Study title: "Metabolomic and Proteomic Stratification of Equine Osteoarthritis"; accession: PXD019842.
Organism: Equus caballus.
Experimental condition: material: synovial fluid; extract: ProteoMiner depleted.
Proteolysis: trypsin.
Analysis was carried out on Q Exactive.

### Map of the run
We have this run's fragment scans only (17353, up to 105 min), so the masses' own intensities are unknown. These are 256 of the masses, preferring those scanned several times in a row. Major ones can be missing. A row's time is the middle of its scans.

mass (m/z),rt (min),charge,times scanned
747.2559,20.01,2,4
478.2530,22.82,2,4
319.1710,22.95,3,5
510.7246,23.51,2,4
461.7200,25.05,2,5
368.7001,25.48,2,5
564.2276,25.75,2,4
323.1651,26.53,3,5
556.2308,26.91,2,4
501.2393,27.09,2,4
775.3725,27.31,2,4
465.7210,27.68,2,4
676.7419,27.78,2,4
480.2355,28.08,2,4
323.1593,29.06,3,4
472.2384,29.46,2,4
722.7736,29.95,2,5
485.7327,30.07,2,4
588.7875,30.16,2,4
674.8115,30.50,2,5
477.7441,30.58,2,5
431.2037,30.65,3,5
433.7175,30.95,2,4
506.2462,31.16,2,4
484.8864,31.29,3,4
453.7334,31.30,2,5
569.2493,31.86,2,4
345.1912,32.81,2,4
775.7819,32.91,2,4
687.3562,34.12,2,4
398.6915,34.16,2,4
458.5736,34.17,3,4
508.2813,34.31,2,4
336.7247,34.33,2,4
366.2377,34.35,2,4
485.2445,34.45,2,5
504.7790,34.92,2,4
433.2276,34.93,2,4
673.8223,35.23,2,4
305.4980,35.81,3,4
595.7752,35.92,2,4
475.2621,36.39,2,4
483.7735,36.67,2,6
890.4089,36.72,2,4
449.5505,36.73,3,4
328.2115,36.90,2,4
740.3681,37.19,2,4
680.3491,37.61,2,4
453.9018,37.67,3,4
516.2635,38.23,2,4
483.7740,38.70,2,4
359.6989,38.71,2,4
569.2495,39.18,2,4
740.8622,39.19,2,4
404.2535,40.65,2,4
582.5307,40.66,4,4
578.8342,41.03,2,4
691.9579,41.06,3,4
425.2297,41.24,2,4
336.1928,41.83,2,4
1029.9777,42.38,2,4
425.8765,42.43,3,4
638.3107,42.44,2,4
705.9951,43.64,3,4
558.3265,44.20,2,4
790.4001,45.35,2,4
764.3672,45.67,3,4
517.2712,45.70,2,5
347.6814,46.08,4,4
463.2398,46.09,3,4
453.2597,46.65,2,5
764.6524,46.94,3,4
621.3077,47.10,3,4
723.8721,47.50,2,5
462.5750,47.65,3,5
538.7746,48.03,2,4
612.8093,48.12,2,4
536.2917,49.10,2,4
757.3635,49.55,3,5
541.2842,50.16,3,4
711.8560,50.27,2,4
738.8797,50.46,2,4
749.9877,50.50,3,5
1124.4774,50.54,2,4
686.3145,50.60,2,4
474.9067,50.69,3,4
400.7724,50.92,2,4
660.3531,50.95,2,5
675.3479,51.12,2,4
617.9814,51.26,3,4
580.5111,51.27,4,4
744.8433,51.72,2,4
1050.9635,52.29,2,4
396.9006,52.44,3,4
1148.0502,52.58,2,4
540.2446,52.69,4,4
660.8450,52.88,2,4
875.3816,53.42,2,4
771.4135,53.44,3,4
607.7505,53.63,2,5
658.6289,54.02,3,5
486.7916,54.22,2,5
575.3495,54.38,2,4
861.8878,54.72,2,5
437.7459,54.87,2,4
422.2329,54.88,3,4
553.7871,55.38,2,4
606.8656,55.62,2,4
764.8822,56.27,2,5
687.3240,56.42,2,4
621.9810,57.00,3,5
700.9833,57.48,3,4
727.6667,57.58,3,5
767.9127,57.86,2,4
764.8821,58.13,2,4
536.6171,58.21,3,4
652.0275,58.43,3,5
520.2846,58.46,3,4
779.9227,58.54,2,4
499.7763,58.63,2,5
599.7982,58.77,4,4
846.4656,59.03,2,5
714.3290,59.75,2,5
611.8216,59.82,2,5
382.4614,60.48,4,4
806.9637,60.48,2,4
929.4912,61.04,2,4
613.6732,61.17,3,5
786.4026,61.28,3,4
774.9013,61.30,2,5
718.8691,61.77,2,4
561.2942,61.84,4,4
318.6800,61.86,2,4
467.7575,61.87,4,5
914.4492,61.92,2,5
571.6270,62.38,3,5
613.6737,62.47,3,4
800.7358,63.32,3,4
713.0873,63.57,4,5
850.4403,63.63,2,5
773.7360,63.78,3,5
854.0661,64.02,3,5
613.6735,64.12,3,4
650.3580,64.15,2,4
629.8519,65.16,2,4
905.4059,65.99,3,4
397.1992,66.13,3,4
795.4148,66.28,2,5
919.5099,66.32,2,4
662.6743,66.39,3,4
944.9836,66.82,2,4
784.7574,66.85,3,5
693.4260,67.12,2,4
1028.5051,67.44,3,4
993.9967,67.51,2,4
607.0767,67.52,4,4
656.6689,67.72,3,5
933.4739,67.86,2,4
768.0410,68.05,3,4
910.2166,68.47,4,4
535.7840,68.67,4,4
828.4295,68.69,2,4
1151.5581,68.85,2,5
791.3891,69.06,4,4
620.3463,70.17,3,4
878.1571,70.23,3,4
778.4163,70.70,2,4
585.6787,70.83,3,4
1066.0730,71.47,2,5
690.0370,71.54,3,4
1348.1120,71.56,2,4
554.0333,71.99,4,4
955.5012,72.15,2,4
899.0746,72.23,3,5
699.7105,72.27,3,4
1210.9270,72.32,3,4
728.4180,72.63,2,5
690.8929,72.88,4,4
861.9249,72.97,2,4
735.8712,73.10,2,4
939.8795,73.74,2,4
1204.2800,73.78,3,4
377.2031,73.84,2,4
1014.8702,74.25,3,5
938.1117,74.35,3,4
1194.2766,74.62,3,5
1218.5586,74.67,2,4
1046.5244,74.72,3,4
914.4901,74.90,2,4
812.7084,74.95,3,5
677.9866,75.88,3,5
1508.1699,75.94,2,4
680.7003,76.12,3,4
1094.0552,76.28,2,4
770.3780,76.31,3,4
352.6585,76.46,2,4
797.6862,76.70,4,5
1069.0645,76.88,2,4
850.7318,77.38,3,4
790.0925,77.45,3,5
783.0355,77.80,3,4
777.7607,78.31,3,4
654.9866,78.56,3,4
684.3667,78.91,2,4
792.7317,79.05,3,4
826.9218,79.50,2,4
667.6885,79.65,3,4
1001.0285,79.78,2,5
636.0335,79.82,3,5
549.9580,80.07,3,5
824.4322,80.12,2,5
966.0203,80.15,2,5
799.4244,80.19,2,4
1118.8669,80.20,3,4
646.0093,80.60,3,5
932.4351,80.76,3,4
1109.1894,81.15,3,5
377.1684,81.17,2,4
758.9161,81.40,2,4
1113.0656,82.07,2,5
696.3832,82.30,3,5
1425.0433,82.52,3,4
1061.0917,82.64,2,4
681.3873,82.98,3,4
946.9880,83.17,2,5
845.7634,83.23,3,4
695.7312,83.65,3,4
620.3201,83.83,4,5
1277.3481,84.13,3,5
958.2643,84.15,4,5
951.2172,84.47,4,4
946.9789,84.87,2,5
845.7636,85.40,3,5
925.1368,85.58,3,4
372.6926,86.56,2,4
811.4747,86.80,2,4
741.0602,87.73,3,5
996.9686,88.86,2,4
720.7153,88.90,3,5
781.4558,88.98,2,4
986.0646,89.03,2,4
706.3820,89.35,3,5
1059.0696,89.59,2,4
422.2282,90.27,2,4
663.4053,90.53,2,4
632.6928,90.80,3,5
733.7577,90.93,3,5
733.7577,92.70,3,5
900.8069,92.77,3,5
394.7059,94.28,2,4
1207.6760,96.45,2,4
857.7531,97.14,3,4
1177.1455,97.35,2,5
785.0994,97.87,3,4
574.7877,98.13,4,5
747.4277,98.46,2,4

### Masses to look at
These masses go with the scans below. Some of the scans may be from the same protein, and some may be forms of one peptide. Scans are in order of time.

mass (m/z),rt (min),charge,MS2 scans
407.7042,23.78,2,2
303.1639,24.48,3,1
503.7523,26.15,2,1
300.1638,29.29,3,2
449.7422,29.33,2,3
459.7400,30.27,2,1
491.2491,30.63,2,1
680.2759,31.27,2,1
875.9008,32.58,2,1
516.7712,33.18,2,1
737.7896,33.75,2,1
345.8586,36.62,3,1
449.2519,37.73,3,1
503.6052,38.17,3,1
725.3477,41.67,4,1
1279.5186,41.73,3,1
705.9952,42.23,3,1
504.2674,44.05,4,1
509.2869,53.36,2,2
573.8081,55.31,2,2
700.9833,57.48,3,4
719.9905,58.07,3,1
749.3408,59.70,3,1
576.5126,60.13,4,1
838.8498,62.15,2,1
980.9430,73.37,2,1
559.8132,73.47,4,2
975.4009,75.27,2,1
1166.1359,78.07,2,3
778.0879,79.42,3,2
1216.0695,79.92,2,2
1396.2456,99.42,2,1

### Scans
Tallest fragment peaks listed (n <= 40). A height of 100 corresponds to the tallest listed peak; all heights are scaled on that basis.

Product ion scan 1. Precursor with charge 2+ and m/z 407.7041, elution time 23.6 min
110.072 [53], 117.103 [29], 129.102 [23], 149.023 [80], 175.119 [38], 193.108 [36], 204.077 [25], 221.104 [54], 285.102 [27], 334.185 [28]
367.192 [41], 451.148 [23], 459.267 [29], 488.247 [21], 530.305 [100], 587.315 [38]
Marked peaks: 175.119 (y1), 459.267 (y4), 530.305 (y5), 334.185 (y6 2+), 285.102 (b2), 221.104 (b2-CH4SO), 110.072 (Imm-H)
Rank 1: M[+15.9949]HAINGR (firm)

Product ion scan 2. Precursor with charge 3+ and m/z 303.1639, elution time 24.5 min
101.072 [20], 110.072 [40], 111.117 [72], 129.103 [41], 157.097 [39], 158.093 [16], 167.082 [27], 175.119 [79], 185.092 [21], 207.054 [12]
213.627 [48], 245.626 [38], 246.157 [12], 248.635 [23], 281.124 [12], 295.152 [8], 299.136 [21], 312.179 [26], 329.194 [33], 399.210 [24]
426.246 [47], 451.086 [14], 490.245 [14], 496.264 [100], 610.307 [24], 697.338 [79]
Marked peaks: 175.119 (y1), 312.179 (y2), 399.210 (y3), 496.264 (y4), 248.635 (y4 2+), 610.307 (y5), 697.338 (y6), 158.093 (y1-NH3), 295.152 (y2-NH3), 157.097 (PS-CO internal), 167.082 (PS-H2O internal), 185.092 (PS internal), 281.124 (PSN-H2O internal), 299.136 (PSN internal), 110.072 (Imm-H)
Rank 1: IPSNPSHR (firm)

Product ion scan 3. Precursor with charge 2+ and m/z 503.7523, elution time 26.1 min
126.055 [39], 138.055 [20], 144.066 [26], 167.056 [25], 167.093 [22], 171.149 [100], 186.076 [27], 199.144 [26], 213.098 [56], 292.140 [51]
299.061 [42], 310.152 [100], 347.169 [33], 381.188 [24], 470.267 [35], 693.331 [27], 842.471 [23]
Marked peaks: 213.098 (y1), 310.152 (y2), 381.188 (y3), 693.331 (y6), 347.169 (y6 2+), 199.144 (b2), 292.140 (y2-H2O), 171.149 (a2)
Rank 1: VVDPSQAPH[+57.0215] (good)

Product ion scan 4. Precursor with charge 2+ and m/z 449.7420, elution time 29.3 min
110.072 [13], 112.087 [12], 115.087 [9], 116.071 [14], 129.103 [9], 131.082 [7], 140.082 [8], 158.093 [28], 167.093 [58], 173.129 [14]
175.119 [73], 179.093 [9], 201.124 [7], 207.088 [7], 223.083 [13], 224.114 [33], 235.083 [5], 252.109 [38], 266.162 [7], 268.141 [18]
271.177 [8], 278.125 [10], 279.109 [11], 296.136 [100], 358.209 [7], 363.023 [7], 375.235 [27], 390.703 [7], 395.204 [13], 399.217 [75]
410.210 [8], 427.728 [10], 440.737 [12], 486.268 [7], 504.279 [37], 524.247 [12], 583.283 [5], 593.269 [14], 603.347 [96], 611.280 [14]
Marked peaks: 175.119 (y1), 375.235 (y3), 504.279 (y4), 395.204 (b3), 524.247 (b4), 611.280 (b5), 158.093 (y1-NH3), 271.177 (y2-NH3), 358.209 (y3-NH3), 486.268 (y4-H2O), 593.269 (b5-H2O), 583.283 (a5), 440.737 (prec-H2O 2+), 110.072 (Imm-H), 112.087 (Imm-R-NH3)
Rank 1: HEKESLR (good)

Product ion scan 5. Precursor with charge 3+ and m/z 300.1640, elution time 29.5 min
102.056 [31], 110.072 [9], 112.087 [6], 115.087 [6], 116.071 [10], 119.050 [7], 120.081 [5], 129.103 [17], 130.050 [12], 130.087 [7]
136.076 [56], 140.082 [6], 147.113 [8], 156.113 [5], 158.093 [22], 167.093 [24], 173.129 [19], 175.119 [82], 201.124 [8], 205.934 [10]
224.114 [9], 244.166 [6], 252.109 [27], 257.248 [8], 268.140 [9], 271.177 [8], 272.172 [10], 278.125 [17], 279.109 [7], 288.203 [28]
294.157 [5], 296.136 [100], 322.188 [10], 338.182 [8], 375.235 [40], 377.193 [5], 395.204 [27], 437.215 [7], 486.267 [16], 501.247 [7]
Same neutral mass as scan 4, at another charge and at about the same time. The peaks in common include scan 4's b3, y1 and y3.
Marked peaks: 175.119 (y1), 288.203 (y2), 375.235 (y3), 395.204 (b3), 158.093 (y1-NH3), 271.177 (y2-NH3), 486.267 (y4-H2O), 377.193 (b3-H2O), 294.157 (prec-H2O 3+), 102.056 (Imm-E), 110.072 (Imm-H), 112.087 (Imm-R-NH3)
Rank 1: HEKESLR (good)

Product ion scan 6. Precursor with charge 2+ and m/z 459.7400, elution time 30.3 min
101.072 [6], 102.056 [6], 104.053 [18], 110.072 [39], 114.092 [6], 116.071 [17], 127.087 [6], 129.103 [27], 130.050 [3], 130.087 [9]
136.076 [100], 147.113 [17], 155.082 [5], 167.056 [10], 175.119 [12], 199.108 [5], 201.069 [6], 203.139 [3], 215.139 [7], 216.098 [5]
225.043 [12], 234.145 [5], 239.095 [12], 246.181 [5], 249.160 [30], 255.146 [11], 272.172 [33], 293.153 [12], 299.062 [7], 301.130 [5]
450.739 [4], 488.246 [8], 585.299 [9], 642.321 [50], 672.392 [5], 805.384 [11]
Marked peaks: 175.119 (y1), 272.172 (y2), 488.246 (y4), 585.299 (y5), 293.153 (y5 2+), 642.321 (y6), 805.384 (y7), 255.146 (y2-NH3), 249.160 (a2), 127.087 (GP-CO internal), 155.082 (GP internal), 102.056 (Imm-E), 136.076 (Imm-Y)
Rank 1: LYGPSEPR (firm)

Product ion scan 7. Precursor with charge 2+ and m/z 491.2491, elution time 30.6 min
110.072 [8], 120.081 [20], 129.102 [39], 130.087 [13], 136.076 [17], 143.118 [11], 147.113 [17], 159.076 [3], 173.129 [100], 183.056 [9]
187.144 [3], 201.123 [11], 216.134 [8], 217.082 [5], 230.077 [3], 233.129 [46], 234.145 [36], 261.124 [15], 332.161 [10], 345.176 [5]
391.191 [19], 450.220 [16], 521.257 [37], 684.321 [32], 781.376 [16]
Marked peaks: 147.113 (y1), 234.145 (y2), 450.220 (y4), 521.257 (y5), 684.321 (y6), 781.376 (y7), 391.191 (y7 2+), 201.123 (b2), 129.102 (y1-H2O), 130.087 (y1-NH3), 216.134 (y2-H2O), 345.176 (y3-H2O), 173.129 (a2), 159.076 (AS internal), 217.082 (SE internal), 233.129 (PY-CO internal), 261.124 (PY internal), 332.161 (PYA internal), 136.076 (Imm-Y)
Rank 1: SLPYASESK (firm)

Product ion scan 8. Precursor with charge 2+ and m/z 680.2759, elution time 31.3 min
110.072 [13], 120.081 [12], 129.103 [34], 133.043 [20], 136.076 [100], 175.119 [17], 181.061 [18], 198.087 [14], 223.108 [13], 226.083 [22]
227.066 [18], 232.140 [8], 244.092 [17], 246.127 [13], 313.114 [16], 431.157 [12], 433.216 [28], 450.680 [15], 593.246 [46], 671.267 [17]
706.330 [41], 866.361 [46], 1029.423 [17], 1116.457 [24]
Marked peaks: 175.119 (y1), 232.140 (y2), 433.216 (y4), 593.246 (y5), 706.330 (y6), 866.361 (y7), 1029.423 (y8), 1116.457 (y9), 244.092 (b2), 226.083 (b2-H2O), 227.066 (b2-NH3), 313.114 (b3-H2O), 671.267 (prec-H2O 2+), 133.043 (Imm-C(cam)), 136.076 (Imm-Y)
Rank 1: QDSYC[+57.0215]LC[+57.0215]SNGR (firm)

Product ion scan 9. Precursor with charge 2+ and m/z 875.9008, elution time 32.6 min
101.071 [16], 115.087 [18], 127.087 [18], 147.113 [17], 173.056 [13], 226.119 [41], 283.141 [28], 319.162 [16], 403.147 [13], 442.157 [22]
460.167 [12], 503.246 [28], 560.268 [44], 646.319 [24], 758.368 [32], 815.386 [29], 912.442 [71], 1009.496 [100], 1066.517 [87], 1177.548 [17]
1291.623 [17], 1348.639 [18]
Marked peaks: 147.113 (y1), 319.162 (y3), 503.246 (y5), 560.268 (y6), 758.368 (y8), 815.386 (y9), 912.442 (y10), 1009.496 (y11), 1066.517 (y12), 1291.623 (y14), 646.319 (y14 2+), 1348.639 (y15), 173.056 (b2), 403.147 (b4), 460.167 (b5), 1177.548 (y13-NH3), 442.157 (b5-H2O), 226.119 (PQ internal), 283.141 (GPQ internal), 101.071 (Imm-Q)
Rank 1: N[+0.9840]GETGPQGPPGPTGPSGDK (good)

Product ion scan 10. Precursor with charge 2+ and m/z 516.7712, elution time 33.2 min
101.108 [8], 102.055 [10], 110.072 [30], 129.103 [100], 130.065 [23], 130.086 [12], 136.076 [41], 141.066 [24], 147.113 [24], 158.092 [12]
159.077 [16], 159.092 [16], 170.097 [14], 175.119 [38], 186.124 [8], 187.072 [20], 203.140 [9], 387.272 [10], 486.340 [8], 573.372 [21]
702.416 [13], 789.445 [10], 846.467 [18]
Marked peaks: 175.119 (y1), 387.272 (y3), 486.340 (y4), 573.372 (y5), 702.416 (y6), 789.445 (y7), 846.467 (y8), 187.072 (b2), 158.092 (y1-NH3), 159.077 (a2), 102.055 (Imm-E)
Rank 1: ADGSESVVLR (firm)

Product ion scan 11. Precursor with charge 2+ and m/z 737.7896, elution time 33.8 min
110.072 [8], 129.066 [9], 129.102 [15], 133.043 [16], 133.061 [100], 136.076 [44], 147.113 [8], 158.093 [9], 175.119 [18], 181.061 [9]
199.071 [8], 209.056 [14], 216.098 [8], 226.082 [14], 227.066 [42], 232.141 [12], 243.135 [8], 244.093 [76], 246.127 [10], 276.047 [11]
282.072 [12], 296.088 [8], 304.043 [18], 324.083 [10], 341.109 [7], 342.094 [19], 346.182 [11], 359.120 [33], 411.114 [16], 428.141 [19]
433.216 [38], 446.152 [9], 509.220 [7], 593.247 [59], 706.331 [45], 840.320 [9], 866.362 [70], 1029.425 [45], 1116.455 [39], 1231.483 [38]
Compared with scan 8, this peptide measures about 115.03 Da heavier. Shared peaks include scan 8's y1, y2, y4, y5, y6, y7, y8 and y9. Moved by the same mass: that scan's b2 to 359.120 (b3 here).
Marked peaks: 175.119 (y1), 232.141 (y2), 346.182 (y3), 433.216 (y4), 593.247 (y5), 706.331 (y6), 866.362 (y7), 1029.425 (y8), 1116.455 (y9), 1231.483 (y10), 244.093 (b2), 359.120 (b3), 446.152 (b4), 158.093 (y1-NH3), 226.082 (b2-H2O), 227.066 (b2-NH3), 341.109 (b3-H2O), 342.094 (b3-NH3), 428.141 (b4-H2O), 216.098 (a2), 133.043 (Imm-C(cam)), 136.076 (Imm-Y)
Rank 1: DQDSYC[+57.0215]LC[+57.0215]SNGR (firm)

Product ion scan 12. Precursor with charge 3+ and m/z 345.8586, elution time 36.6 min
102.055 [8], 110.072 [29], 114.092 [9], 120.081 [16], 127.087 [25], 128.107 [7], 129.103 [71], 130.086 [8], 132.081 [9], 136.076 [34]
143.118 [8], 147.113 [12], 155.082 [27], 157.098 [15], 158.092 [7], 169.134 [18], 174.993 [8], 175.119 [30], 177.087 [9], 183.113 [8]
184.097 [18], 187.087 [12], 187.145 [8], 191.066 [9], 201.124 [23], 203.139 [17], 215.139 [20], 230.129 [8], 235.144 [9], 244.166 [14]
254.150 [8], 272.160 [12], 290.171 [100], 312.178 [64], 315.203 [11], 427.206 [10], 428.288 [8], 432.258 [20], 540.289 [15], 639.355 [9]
Marked peaks: 175.119 (y1), 312.178 (y2), 427.206 (y3), 540.289 (y4), 639.355 (y5), 158.092 (y1-NH3), 215.139 (a2), 272.160 (a3), 254.150 (GPV internal), 102.055 (Imm-E), 110.072 (Imm-H)
Rank 1: LEGPVLDHR (firm)

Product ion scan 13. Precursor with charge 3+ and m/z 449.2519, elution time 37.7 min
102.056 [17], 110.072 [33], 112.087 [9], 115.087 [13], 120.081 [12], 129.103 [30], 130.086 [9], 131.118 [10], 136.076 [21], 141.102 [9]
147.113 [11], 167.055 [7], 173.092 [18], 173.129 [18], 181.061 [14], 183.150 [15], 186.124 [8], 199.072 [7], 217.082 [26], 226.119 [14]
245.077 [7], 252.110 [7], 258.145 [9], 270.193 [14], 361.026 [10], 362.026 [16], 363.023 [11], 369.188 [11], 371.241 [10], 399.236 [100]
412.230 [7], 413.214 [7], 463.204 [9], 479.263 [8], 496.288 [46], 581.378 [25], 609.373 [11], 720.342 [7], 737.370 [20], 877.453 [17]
Marked peaks: 147.113 (y1), 412.230 (y3), 737.370 (y6), 369.188 (y6 2+), 270.193 (b2), 399.236 (b3), 496.288 (b4), 609.373 (b5), 129.103 (y1-H2O), 130.086 (y1-NH3), 258.145 (y2-NH3), 720.342 (y6-NH3), 479.263 (b4-NH3), 371.241 (a3), 581.378 (a5), 252.110 (NH internal), 463.204 (PNNH internal), 102.056 (Imm-E), 110.072 (Imm-H), 112.087 (Imm-R-NH3)
Rank 1: RIEPIPNNHQK (firm)

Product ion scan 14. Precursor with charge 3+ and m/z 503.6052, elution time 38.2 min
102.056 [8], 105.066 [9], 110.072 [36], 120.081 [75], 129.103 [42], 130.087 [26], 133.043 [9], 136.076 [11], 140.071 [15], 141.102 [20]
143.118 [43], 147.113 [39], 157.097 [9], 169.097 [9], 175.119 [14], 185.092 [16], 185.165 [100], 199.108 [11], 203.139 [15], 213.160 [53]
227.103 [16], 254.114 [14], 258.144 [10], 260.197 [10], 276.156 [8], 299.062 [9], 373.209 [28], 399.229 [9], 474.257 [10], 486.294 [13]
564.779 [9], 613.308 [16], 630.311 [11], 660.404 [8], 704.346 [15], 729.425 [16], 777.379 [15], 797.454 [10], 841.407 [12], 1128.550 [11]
Marked peaks: 147.113 (y1), 276.156 (y2), 373.209 (y3), 474.257 (y4), 704.346 (y6), 841.407 (y7), 1128.550 (y10), 564.779 (y10 2+), 613.308 (y11 2+), 213.160 (b2), 129.103 (y1-H2O), 130.087 (y1-NH3), 258.144 (y2-H2O), 185.165 (a2), 141.102 (AP-CO internal), 157.097 (PS-CO internal), 169.097 (AP internal), 185.092 (PS internal), 199.108 (TP internal), 227.103 (PE internal), 102.056 (Imm-E), 110.072 (Imm-H)
Rank 1: VLAPSSLHTETPEK (firm)

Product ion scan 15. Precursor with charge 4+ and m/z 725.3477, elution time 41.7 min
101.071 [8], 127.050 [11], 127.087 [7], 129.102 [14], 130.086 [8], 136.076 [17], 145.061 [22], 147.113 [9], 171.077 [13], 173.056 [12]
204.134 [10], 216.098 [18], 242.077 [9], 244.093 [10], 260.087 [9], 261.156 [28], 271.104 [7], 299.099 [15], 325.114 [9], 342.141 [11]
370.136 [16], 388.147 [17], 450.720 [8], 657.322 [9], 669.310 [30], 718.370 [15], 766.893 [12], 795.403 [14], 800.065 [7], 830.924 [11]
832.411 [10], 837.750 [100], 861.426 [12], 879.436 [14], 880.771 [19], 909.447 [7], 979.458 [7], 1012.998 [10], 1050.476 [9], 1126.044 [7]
Marked peaks: 147.113 (y1), 204.134 (y2), 261.156 (y3), 657.322 (y7), 718.370 (y16 2+), 766.893 (y17 2+), 795.403 (y18 2+), 830.924 (y19 2+), 800.065 (y27 3+), 837.750 (y28 3+), 861.426 (y29 3+), 909.447 (y31 3+), 173.056 (b2), 260.087 (b3), 388.147 (b5), 129.102 (y1-H2O), 130.086 (y1-NH3), 242.077 (b3-H2O), 299.099 (b4-H2O), 370.136 (b5-H2O), 145.061 (a2), 171.077 (P[+15.9949]G internal), 216.098 (SGA internal), 244.093 (EGG internal)
Rank 1: GDSGAP[+15.9949]GERGPP[+15.9949]GAAGPP[+15.9949]GLRGGAGPP[+15.9949]GPEGGK (speculative)

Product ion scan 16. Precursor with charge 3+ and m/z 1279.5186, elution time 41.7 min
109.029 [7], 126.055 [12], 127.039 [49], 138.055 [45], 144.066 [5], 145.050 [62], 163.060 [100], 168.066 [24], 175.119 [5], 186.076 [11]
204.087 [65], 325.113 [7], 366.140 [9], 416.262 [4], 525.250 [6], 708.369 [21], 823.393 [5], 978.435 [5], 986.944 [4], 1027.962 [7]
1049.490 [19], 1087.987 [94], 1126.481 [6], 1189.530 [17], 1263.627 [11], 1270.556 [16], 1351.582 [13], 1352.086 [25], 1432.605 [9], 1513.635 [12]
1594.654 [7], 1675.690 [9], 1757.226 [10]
Marked peaks: 175.119 (y1), 416.262 (y3), 708.369 (y5), 823.393 (y6), 1049.490 (y8), 525.250 (y8 2+), 1263.627 (y10), 138.055 (oxonium HexNAc fragment), 144.066 (oxonium HexNAc fragment), 168.066 (oxonium HexNAc-2H2O), 186.076 (oxonium HexNAc-H2O), 204.087 (oxonium HexNAc), 366.140 (oxonium HexHexNAc), 1087.987 (Y1 2+), 1189.530 (Y2 2+), 1270.556 (Y3 2+), 1351.582 (Y4 2+), 1432.605 (Y5 2+), 1352.086 (Y4 2+ isotope)
Rank 1: YRC[+57.0215]N[+1864.6342]DTIPEDYEIQR (good)

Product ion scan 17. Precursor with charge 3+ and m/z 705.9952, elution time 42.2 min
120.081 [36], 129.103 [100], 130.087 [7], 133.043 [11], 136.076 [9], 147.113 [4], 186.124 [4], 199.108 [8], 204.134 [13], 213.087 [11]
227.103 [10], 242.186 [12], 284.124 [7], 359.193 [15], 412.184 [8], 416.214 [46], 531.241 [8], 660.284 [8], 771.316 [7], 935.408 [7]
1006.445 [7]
Marked peaks: 147.113 (y1), 416.214 (y3), 531.241 (y4), 660.284 (y5), 935.408 (y7), 1006.445 (y8), 242.186 (b2), 129.103 (y1-H2O), 130.087 (y1-NH3), 771.316 (y6-NH3), 199.108 (PE-CO internal), 213.087 (PD internal), 227.103 (PE internal), 284.124 (PDA internal), 412.184 (PDAQ internal), 120.081 (Imm-F), 133.043 (Imm-C(cam))
Rank 1: LKPEPDAQC[+57.0215]AAFQEDPD[+57.0215]K (speculative); LKPEPDAQC[+57.0215]AAFQED[+57.0215]PDK (speculative)
The doubt is over which residue is modified.

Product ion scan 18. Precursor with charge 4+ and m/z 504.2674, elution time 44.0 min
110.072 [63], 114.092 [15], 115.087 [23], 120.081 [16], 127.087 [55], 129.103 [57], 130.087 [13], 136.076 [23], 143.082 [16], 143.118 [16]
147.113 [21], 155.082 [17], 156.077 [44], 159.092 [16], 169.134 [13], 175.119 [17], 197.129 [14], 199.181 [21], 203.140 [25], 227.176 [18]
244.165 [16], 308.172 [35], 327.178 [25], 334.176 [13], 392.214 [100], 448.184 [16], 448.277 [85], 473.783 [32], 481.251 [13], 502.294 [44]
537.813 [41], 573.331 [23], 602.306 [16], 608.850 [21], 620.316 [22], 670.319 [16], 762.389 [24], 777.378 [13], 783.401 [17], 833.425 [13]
Marked peaks: 175.119 (y1), 308.172 (b3), 620.316 (b6), 762.389 (b8), 833.425 (b9), 481.251 (b11 2+), 327.178 (y3-H2O), 602.306 (b6-H2O), 143.118 (a2), 110.072 (Imm-H)
Rank 1: VAHPNTAAAAGPVVRPC[+57.0215]P[+15.9949]GR (speculative)

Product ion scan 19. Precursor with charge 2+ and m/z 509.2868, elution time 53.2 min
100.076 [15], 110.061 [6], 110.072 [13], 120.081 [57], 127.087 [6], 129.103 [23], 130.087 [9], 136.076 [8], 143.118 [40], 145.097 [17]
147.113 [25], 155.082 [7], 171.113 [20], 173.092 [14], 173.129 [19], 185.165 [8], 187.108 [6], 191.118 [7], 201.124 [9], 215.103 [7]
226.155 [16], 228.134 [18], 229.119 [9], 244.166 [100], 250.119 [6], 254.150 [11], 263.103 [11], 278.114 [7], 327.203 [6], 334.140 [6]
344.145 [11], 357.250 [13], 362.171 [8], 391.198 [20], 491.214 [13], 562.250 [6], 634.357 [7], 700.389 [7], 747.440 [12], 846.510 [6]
Marked peaks: 147.113 (y1), 244.166 (y2), 357.250 (y3), 700.389 (y6), 171.113 (b2), 129.103 (y1-H2O), 130.087 (y1-NH3), 226.155 (y2-H2O), 143.118 (a2), 187.108 (DV-CO internal), 201.124 (VE-CO internal), 215.103 (DV internal), 229.119 (VE internal), 263.103 (FD internal), 334.140 (AFD internal), 344.145 (DVE internal), 362.171 (FDV internal), 491.214 (FDVE internal), 120.081 (Imm-F)
Rank 1: VAFDVEIPK (firm)

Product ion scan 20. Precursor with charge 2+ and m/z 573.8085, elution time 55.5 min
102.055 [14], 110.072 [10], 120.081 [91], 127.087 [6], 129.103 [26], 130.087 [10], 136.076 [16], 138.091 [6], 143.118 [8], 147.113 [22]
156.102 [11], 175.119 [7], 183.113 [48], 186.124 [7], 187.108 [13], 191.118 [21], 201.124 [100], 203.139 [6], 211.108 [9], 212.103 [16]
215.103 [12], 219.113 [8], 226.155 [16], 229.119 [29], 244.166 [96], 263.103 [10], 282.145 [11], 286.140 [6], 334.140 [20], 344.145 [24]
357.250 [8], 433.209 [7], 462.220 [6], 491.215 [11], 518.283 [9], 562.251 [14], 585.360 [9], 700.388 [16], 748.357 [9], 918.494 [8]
Compared with scan 19, this peptide measures about 129.04 Da heavier. The peaks in common include scan 19's y1, y2, y3 and y6.
Marked peaks: 147.113 (y1), 244.166 (y2), 357.250 (y3), 585.360 (y5), 700.388 (y6), 918.494 (y8), 229.119 (b2), 562.251 (b5), 129.103 (y1-H2O), 130.087 (y1-NH3), 226.155 (y2-H2O), 211.108 (b2-H2O), 282.145 (b3-H2O), 102.055 (a1), 201.124 (a2), 187.108 (DV-CO internal), 191.118 (AF-CO internal), 215.103 (DV internal), 219.113 (AF internal), 263.103 (FD internal), 334.140 (AFD internal), 344.145 (DVE internal), 433.209 (VAFD internal), 491.215 (FDVE internal), 120.081 (Imm-F)
Rank 1: EVAFDVEIPK (firm)

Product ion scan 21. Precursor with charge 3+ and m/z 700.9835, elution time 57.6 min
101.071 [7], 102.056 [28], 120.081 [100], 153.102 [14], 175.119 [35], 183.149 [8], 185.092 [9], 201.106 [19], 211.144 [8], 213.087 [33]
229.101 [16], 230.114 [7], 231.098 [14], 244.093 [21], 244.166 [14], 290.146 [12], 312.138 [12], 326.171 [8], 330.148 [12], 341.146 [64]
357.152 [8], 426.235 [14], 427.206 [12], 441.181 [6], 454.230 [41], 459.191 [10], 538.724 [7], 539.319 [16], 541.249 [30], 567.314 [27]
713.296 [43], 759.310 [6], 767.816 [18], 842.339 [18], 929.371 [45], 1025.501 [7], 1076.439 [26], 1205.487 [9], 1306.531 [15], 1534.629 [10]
Marked peaks: 175.119 (y1), 290.146 (y2), 427.206 (y3), 541.249 (y4), 713.296 (y6), 357.152 (y6 2+), 842.339 (y7), 929.371 (y8), 1076.439 (y9), 538.724 (y9 2+), 1205.487 (y10), 1306.531 (y11), 1534.629 (y13), 767.816 (y13 2+), 211.144 (b2), 326.171 (b3), 454.230 (b4), 567.314 (b5), 1025.501 (b9), 759.310 (y13-NH3 2+), 183.149 (a2), 426.235 (a4), 539.319 (a5), 185.092 (PD-CO internal), 201.106 (PM-CO internal), 213.087 (PD internal), 229.101 (PM internal), 231.098 (TE internal), 244.093 (DQ internal), 312.138 (PMT-H2O internal), 330.148 (PMT internal), 341.146 (PDQ internal), 459.191 (PMTE internal), 101.071 (Imm-Q), 102.056 (Imm-E), 120.081 (Imm-F)
Rank 1: LPDQLPMTEFSEGDNHDR (firm)

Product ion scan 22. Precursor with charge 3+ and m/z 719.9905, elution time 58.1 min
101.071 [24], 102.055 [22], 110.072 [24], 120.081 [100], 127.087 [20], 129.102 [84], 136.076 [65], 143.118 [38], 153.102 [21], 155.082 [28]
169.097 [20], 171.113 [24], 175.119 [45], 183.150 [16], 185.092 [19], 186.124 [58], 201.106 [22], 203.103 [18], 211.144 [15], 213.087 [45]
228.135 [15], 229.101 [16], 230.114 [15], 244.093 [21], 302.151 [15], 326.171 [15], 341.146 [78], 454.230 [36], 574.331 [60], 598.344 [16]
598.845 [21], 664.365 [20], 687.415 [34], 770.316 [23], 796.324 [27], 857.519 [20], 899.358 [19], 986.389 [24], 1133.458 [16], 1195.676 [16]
Against scan 21, this peptide measures about 57.02 Da heavier. Shared peaks include scan 21's b2, b3, b4 and y1. Moved by the same mass, divided by the ion's charge: scan 21's y6 to 770.316, y7 to 899.358, y8 to 986.389, y9 to 1133.458, y13 2+ to 796.324.
Marked peaks: 175.119 (y1), 770.316 (y6), 899.358 (y7), 986.389 (y8), 1133.458 (y9), 796.324 (y13 2+), 211.144 (b2), 326.171 (b3), 454.230 (b4), 664.365 (b6), 183.150 (a2), 341.146 (PDQ internal), 101.071 (Imm-Q), 102.055 (Imm-E), 110.072 (Imm-H), 120.081 (Imm-F)
Rank 1: LPDQLPMTEFSEGDNH[+57.0215]DR (tentative); LPDQLPMTEFSEGD[+57.0215]NHDR (speculative); LPDQLPMTEFSEGDNHD[+57.0215]R (speculative)
The doubt is over which residue is modified.

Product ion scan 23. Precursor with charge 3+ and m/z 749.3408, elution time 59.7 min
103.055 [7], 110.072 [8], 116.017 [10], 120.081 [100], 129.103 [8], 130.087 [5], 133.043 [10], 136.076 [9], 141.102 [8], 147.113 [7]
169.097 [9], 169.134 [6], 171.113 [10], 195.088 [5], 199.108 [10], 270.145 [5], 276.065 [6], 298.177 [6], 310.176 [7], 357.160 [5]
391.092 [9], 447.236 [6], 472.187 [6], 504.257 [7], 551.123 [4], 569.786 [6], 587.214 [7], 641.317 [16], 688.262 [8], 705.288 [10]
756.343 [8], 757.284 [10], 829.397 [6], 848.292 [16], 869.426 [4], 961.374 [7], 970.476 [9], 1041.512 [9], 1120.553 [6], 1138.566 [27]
Marked peaks: 147.113 (y1), 310.176 (y2), 447.236 (y3), 504.257 (y4), 641.317 (y5), 756.343 (y6), 869.426 (y7), 970.476 (y8), 1041.512 (y9), 1138.566 (y10), 569.786 (y10 2+), 199.108 (b2), 298.177 (b3), 688.262 (b6), 848.292 (b7), 961.374 (b8), 129.103 (y1-H2O), 130.087 (y1-NH3), 1120.553 (y10-H2O), 171.113 (a2), 141.102 (PA-CO internal), 169.097 (PA internal), 195.088 (HG internal), 270.145 (PAT internal), 276.065 (C[+57.0215]D internal), 357.160 (PVC[+57.0215] internal), 391.092 (C[+57.0215]DD internal), 472.187 (PVC[+57.0215]D internal), 551.123 (C[+57.0215]DDC[+57.0215] internal), 587.214 (PVC[+57.0215]DD internal), 110.072 (Imm-H), 120.081 (Imm-F), 133.043 (Imm-C(cam)), 136.076 (Imm-Y)
Rank 1: TPVC[+57.0215]DDC[+57.0215]IFPATIDHGHYK (firm)

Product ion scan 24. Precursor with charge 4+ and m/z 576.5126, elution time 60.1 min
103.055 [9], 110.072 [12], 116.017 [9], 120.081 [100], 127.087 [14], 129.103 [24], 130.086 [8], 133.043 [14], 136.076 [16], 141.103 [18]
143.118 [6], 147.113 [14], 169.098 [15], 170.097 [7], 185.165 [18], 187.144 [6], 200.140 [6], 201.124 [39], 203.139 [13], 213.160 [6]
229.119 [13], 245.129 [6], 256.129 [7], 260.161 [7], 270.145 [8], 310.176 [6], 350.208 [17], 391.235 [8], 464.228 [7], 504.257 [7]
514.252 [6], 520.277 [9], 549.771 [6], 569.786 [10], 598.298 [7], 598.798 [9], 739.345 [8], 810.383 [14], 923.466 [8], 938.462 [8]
Marked peaks: 147.113 (y1), 310.176 (y2), 504.257 (y4), 514.252 (y8 2+), 549.771 (y9 2+), 598.298 (y10 2+), 129.103 (y1-H2O), 130.086 (y1-NH3), 270.145 (PAT internal), 110.072 (Imm-H), 120.081 (Imm-F), 133.043 (Imm-C(cam)), 136.076 (Imm-Y), 598.798 (y10 2+ isotope)
Rank 1: TPVC[+57.0215]DDC[+57.0215]IFPATIDH[+57.0215]GHYK (speculative); TPVC[+57.0215]DDC[+57.0215]IFPATIDHGH[+57.0215]YK (speculative)
The doubt is over which residue is modified.

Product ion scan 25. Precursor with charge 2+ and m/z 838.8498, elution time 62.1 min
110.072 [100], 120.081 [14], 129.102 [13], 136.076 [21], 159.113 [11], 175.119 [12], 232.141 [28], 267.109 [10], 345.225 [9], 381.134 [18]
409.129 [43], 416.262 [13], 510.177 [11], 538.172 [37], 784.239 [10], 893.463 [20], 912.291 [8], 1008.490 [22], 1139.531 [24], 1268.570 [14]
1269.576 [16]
Marked peaks: 175.119 (y1), 232.141 (y2), 345.225 (y3), 416.262 (y4), 893.463 (y7), 1008.490 (y8), 1139.531 (y9), 1268.570 (y10), 409.129 (b3), 538.172 (b4), 784.239 (b6), 912.291 (b7), 381.134 (a3), 510.177 (a4), 267.109 (HE internal), 110.072 (Imm-H), 136.076 (Imm-Y), 1269.576 (y10 isotope)
Rank 1: C[+57.0215]Q[-17.0265]HEMDQYWAIGR (fair)

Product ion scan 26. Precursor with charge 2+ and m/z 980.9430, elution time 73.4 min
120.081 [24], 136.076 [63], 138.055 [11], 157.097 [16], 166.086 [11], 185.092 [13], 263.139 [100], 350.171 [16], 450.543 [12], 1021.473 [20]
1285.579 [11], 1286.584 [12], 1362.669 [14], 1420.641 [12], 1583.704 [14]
Marked peaks: 166.086 (y1), 263.139 (y2), 350.171 (y3), 1021.473 (b8), 1285.579 (b10), 157.097 (SP-CO internal), 185.092 (SP internal), 120.081 (Imm-F), 136.076 (Imm-Y), 1286.584 (b10 isotope)
Rank 1: FFTREPQDTYYYSPF (good)

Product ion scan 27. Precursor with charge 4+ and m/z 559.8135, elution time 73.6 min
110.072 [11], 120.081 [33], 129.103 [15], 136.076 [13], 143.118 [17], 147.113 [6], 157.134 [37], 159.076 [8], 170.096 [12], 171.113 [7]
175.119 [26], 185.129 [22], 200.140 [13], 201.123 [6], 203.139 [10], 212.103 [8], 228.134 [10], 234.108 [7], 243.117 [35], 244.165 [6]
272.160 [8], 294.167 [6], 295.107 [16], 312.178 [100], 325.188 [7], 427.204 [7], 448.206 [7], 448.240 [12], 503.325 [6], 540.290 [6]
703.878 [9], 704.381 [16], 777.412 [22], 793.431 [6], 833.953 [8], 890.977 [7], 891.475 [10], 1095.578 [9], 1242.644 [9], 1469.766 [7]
Against scan 12, the neutral mass is about 1200.67 Da heavier. The peaks in common include that scan's y1, y2, y3 and y4.
Marked peaks: 175.119 (y1), 312.178 (y2), 427.204 (y3), 540.290 (y4), 793.431 (y7), 703.878 (y12 2+), 777.412 (y13 2+), 833.953 (y14 2+), 890.977 (y15 2+), 185.129 (b2), 294.167 (y2-H2O), 325.188 (b4-H2O), 157.134 (a2), 143.118 (GI-CO internal), 159.076 (TG internal), 171.113 (GI internal), 200.140 (IN-CO internal), 228.134 (IN internal), 272.160 (TGI internal), 110.072 (Imm-H), 120.081 (Imm-F), 704.381 (y12 2+ isotope), 891.475 (y15 2+ isotope)
Rank 1: LATGINLFTNRLEGPVLDHR (firm)

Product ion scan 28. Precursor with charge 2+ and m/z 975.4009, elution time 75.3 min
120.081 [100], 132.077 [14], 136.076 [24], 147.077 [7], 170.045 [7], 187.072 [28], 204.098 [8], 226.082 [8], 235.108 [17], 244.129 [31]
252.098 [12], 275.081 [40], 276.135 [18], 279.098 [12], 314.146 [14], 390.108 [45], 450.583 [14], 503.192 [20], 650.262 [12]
Marked peaks: 204.098 (y2), 275.081 (b2), 390.108 (b3), 503.192 (b4), 650.262 (b5), 187.072 (y2-NH3), 314.146 (y3-H2O), 276.135 (FQ internal), 279.098 (YD internal), 120.081 (Imm-F), 136.076 (Imm-Y)
Rank 1: NC[+57.0215]DLFEEVGEYDFQNA (good)

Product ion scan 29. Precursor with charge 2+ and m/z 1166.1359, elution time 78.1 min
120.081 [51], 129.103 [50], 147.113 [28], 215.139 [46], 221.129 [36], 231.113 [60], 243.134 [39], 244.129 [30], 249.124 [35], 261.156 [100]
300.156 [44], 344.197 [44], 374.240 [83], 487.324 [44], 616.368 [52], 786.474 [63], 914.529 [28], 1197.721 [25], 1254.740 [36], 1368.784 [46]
Marked peaks: 147.113 (y1), 261.156 (y2), 374.240 (y3), 487.324 (y4), 616.368 (y5), 786.474 (y7), 914.529 (y8), 1197.721 (y11), 1254.740 (y12), 1368.784 (y13), 249.124 (b2), 129.103 (y1-H2O), 244.129 (y2-NH3), 231.113 (b2-H2O), 344.197 (b3-H2O), 221.129 (a2), 215.139 (TL internal), 243.134 (LE internal), 300.156 (LEG internal), 120.081 (Imm-F)
Rank 1: FTLEGSTNLNGGLLQGIEILNK (firm)

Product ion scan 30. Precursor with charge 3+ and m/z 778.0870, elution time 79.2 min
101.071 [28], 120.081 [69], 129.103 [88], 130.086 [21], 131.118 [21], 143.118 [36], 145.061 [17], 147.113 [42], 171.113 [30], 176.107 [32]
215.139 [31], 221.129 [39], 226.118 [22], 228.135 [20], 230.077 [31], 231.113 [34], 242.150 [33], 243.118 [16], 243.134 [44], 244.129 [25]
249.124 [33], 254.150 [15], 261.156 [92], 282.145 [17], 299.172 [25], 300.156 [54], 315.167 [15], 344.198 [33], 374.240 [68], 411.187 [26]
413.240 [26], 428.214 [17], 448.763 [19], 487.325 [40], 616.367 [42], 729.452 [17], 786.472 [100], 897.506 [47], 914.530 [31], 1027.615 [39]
Relative to scan 29, this peptide measures about 0.98 Da heavier. The peaks in common include scan 29's b2, y1, y2, y3, y4, y5, y7 and y8.
Marked peaks: 147.113 (y1), 261.156 (y2), 374.240 (y3), 487.325 (y4), 616.367 (y5), 729.452 (y6), 786.472 (y7), 914.530 (y8), 1027.615 (y9), 249.124 (b2), 129.103 (y1-H2O), 130.086 (y1-NH3), 244.129 (y2-NH3), 897.506 (y8-NH3), 448.763 (y8-H2O 2+), 231.113 (b2-H2O), 344.198 (b3-H2O), 221.129 (a2), 143.118 (GL-CO internal), 145.061 (GS internal), 171.113 (GL internal), 215.139 (TL internal), 228.135 (NL internal), 230.077 (N[+0.9840]GG internal), 242.150 (LQ internal), 243.134 (LE internal), 282.145 (LEG-H2O internal), 299.172 (LQG internal), 300.156 (LEG internal), 413.240 (GIEI internal), 428.214 (QGIE internal), 101.071 (Imm-Q), 120.081 (Imm-F)
Rank 1: FTLEGSTNLN[+0.9840]GGLLQGIEILNK (fair); FTLEGSTN[+0.9840]LNGGLLQGIEILNK (speculative)
The doubt is over which residue is modified.

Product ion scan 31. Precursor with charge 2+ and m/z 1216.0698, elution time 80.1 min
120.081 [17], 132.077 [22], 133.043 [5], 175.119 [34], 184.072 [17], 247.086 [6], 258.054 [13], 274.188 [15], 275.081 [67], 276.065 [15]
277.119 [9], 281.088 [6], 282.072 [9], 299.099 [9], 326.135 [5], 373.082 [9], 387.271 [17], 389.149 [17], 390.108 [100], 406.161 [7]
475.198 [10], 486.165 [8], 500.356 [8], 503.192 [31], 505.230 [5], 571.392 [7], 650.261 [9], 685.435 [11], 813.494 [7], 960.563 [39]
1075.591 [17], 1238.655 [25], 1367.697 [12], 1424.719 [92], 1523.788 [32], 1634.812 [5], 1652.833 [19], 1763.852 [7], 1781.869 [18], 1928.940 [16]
Against scan 28, this peptide measures about 481.34 Da heavier. Shared peaks include scan 28's b2, b3, b4 and b5. Shifted by that mass: scan 28's y2 to 685.435 (y6 here).
Marked peaks: 175.119 (y1), 274.188 (y2), 387.271 (y3), 500.356 (y4), 571.392 (y5), 685.435 (y6), 813.494 (y7), 960.563 (y8), 1075.591 (y9), 1238.655 (y10), 1367.697 (y11), 1424.719 (y12), 1523.788 (y13), 1652.833 (y14), 1781.869 (y15), 1928.940 (y16), 275.081 (b2), 390.108 (b3), 503.192 (b4), 650.261 (b5), 1634.812 (y14-H2O), 1763.852 (y15-H2O), 258.054 (b2-NH3), 373.082 (b3-NH3), 486.165 (b4-NH3), 247.086 (a2), 475.198 (a4), 276.065 (C[+57.0215]D internal), 277.119 (FE internal), 389.149 (C[+57.0215]DL internal), 406.161 (FEE internal), 505.230 (DLFE internal), 120.081 (Imm-F), 133.043 (Imm-C(cam))
Rank 1: NC[+57.0215]DLFEEVGEYDFQNALIVR (firm)

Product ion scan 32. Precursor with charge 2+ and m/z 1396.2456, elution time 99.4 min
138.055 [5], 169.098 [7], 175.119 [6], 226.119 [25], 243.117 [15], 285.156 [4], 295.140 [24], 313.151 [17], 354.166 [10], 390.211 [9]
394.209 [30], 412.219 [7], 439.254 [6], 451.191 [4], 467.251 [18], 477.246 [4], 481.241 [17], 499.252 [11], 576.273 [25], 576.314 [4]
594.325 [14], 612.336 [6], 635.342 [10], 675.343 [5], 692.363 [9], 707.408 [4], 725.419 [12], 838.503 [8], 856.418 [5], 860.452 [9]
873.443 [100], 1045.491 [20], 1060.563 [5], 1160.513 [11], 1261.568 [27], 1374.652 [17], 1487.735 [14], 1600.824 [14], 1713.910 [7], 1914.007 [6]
Marked peaks: 175.119 (y1), 390.211 (y3), 576.273 (y5), 675.343 (y6), 873.443 (y8), 1045.491 (y10), 1160.513 (y11), 1261.568 (y12), 1374.652 (y13), 1487.735 (y14), 1600.824 (y15), 1713.910 (y16), 1914.007 (y18), 354.166 (b3), 467.251 (b4), 635.342 (b6), 692.363 (b7), 856.418 (y8-NH3), 860.452 (b9-H2O), 1060.563 (b11-H2O), 439.254 (a4), 169.098 (PA internal), 226.119 (PAG internal), 313.151 (PAGS internal), 412.219 (PAGSV internal), 499.252 (PAGSVS internal)
Rank 1: [-17.0265]-QELLPAGSVSLIILLTDGDPTVGETNR (firm)

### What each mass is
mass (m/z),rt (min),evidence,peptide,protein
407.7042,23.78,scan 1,M[+15.9949]HAINGR,Ceruloplasmin (F6PQ46)
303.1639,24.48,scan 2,IPSNPSHR,EFEMP1
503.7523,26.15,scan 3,VVDPSQAPH[+57.0215],SERPINA3
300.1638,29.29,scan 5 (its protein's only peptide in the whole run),HEKESLR,FMN1 (rests on one peptide)
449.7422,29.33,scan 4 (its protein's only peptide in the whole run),HEKESLR,FMN1 (rests on one peptide)
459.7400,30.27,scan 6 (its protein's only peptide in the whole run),LYGPSEPR,PLXDC1 (rests on one peptide)
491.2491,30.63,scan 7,SLPYASESK,FBLN1
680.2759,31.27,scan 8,QDSYC[+57.0215]LC[+57.0215]SNGR,A2M
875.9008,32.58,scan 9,N[+0.9840]GETGPQGPPGPTGPSGDK,COL3A1
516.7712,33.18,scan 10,ADGSESVVLR,LRP1
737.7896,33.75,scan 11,DQDSYC[+57.0215]LC[+57.0215]SNGR,A2M
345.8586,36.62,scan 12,LEGPVLDHR,C8B
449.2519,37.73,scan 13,RIEPIPNNHQK,IGHM
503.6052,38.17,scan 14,VLAPSSLHTETPEK,A2M
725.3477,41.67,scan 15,GDSGAP[+15.9949]GERGPP[+15.9949]GAAGPP[+15.9949]GLRGGAGPP[+15.9949]GPEGGK (only a guess),"COL3A1, if the peptide is right"
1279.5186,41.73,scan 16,YRC[+57.0215]N[+1864.6342]DTIPEDYEIQR,COMP
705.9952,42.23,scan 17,LKPEPDAQC[+57.0215]AAFQEDPD[+57.0215]K (only a guess),"ALB, if the peptide is right"
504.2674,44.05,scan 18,VAHPNTAAAAGPVVRPC[+57.0215]P[+15.9949]GR (only a guess),"AHSG, if the peptide is right"
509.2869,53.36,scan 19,VAFDVEIPK,ITIH1
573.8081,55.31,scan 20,EVAFDVEIPK,ITIH1
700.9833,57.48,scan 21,LPDQLPMTEFSEGDNHDR,CLU
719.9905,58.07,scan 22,LPDQLPMTEFSEGDNH[+57.0215]DR (uncertain),"CLU, if the peptide is right"
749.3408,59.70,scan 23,TPVC[+57.0215]DDC[+57.0215]IFPATIDHGHYK,C4BPA
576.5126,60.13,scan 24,TPVC[+57.0215]DDC[+57.0215]IFPATIDH[+57.0215]GHYK (only a guess),"C4BPA, if the peptide is right"
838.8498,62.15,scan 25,C[+57.0215]Q[-17.0265]HEMDQYWAIGR (uncertain),"C8B, if the peptide is right"
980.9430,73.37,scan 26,FFTREPQDTYYYSPF,CLU
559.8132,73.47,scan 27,LATGINLFTNRLEGPVLDHR,C8B
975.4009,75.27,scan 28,NC[+57.0215]DLFEEVGEYDFQNA,ALB
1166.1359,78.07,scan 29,FTLEGSTNLNGGLLQGIEILNK,ITIH1
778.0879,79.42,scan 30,FTLEGSTNLN[+0.9840]GGLLQGIEILNK (uncertain),"ITIH1, if the peptide is right"
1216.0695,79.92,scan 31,NC[+57.0215]DLFEEVGEYDFQNALIVR,ALB
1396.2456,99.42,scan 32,[-17.0265]-QELLPAGSVSLIILLTDGDPTVGETNR,ITIH4

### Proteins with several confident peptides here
- Scans 8, 11 and 14: 3 peptides of Alpha-2-macroglobulin (A2M, F6QAD8). These scans cover residues 33-46 and 837-848 of its 1467 residues.
- Scans 12 and 27: 2 peptides of Complement component C8 beta chain (C8B, A0A3Q2LBD1). These scans cover residues 175-194 of its 590 residues. Scan 25 may belong here too.
- Scans 19, 20 and 29: 3 peptides of Inter-alpha-trypsin inhibitor heavy chain H1 (ITIH1, A0A9L0S1S1). These scans cover residues 83-92 and 361-382 of its 908 residues. Scan 30 may belong here too.
- Scans 21 and 26: 2 peptides of Clusterin (CLU, Q29482). These scans cover residues 194-208 and 265-282 of its 449 residues. Scan 22 may belong here too.
- Scans 28 and 31: 2 peptides of Albumin (ALB, P35747). These scans cover residues 414-433 of its 607 residues. Scan 17 may belong here too.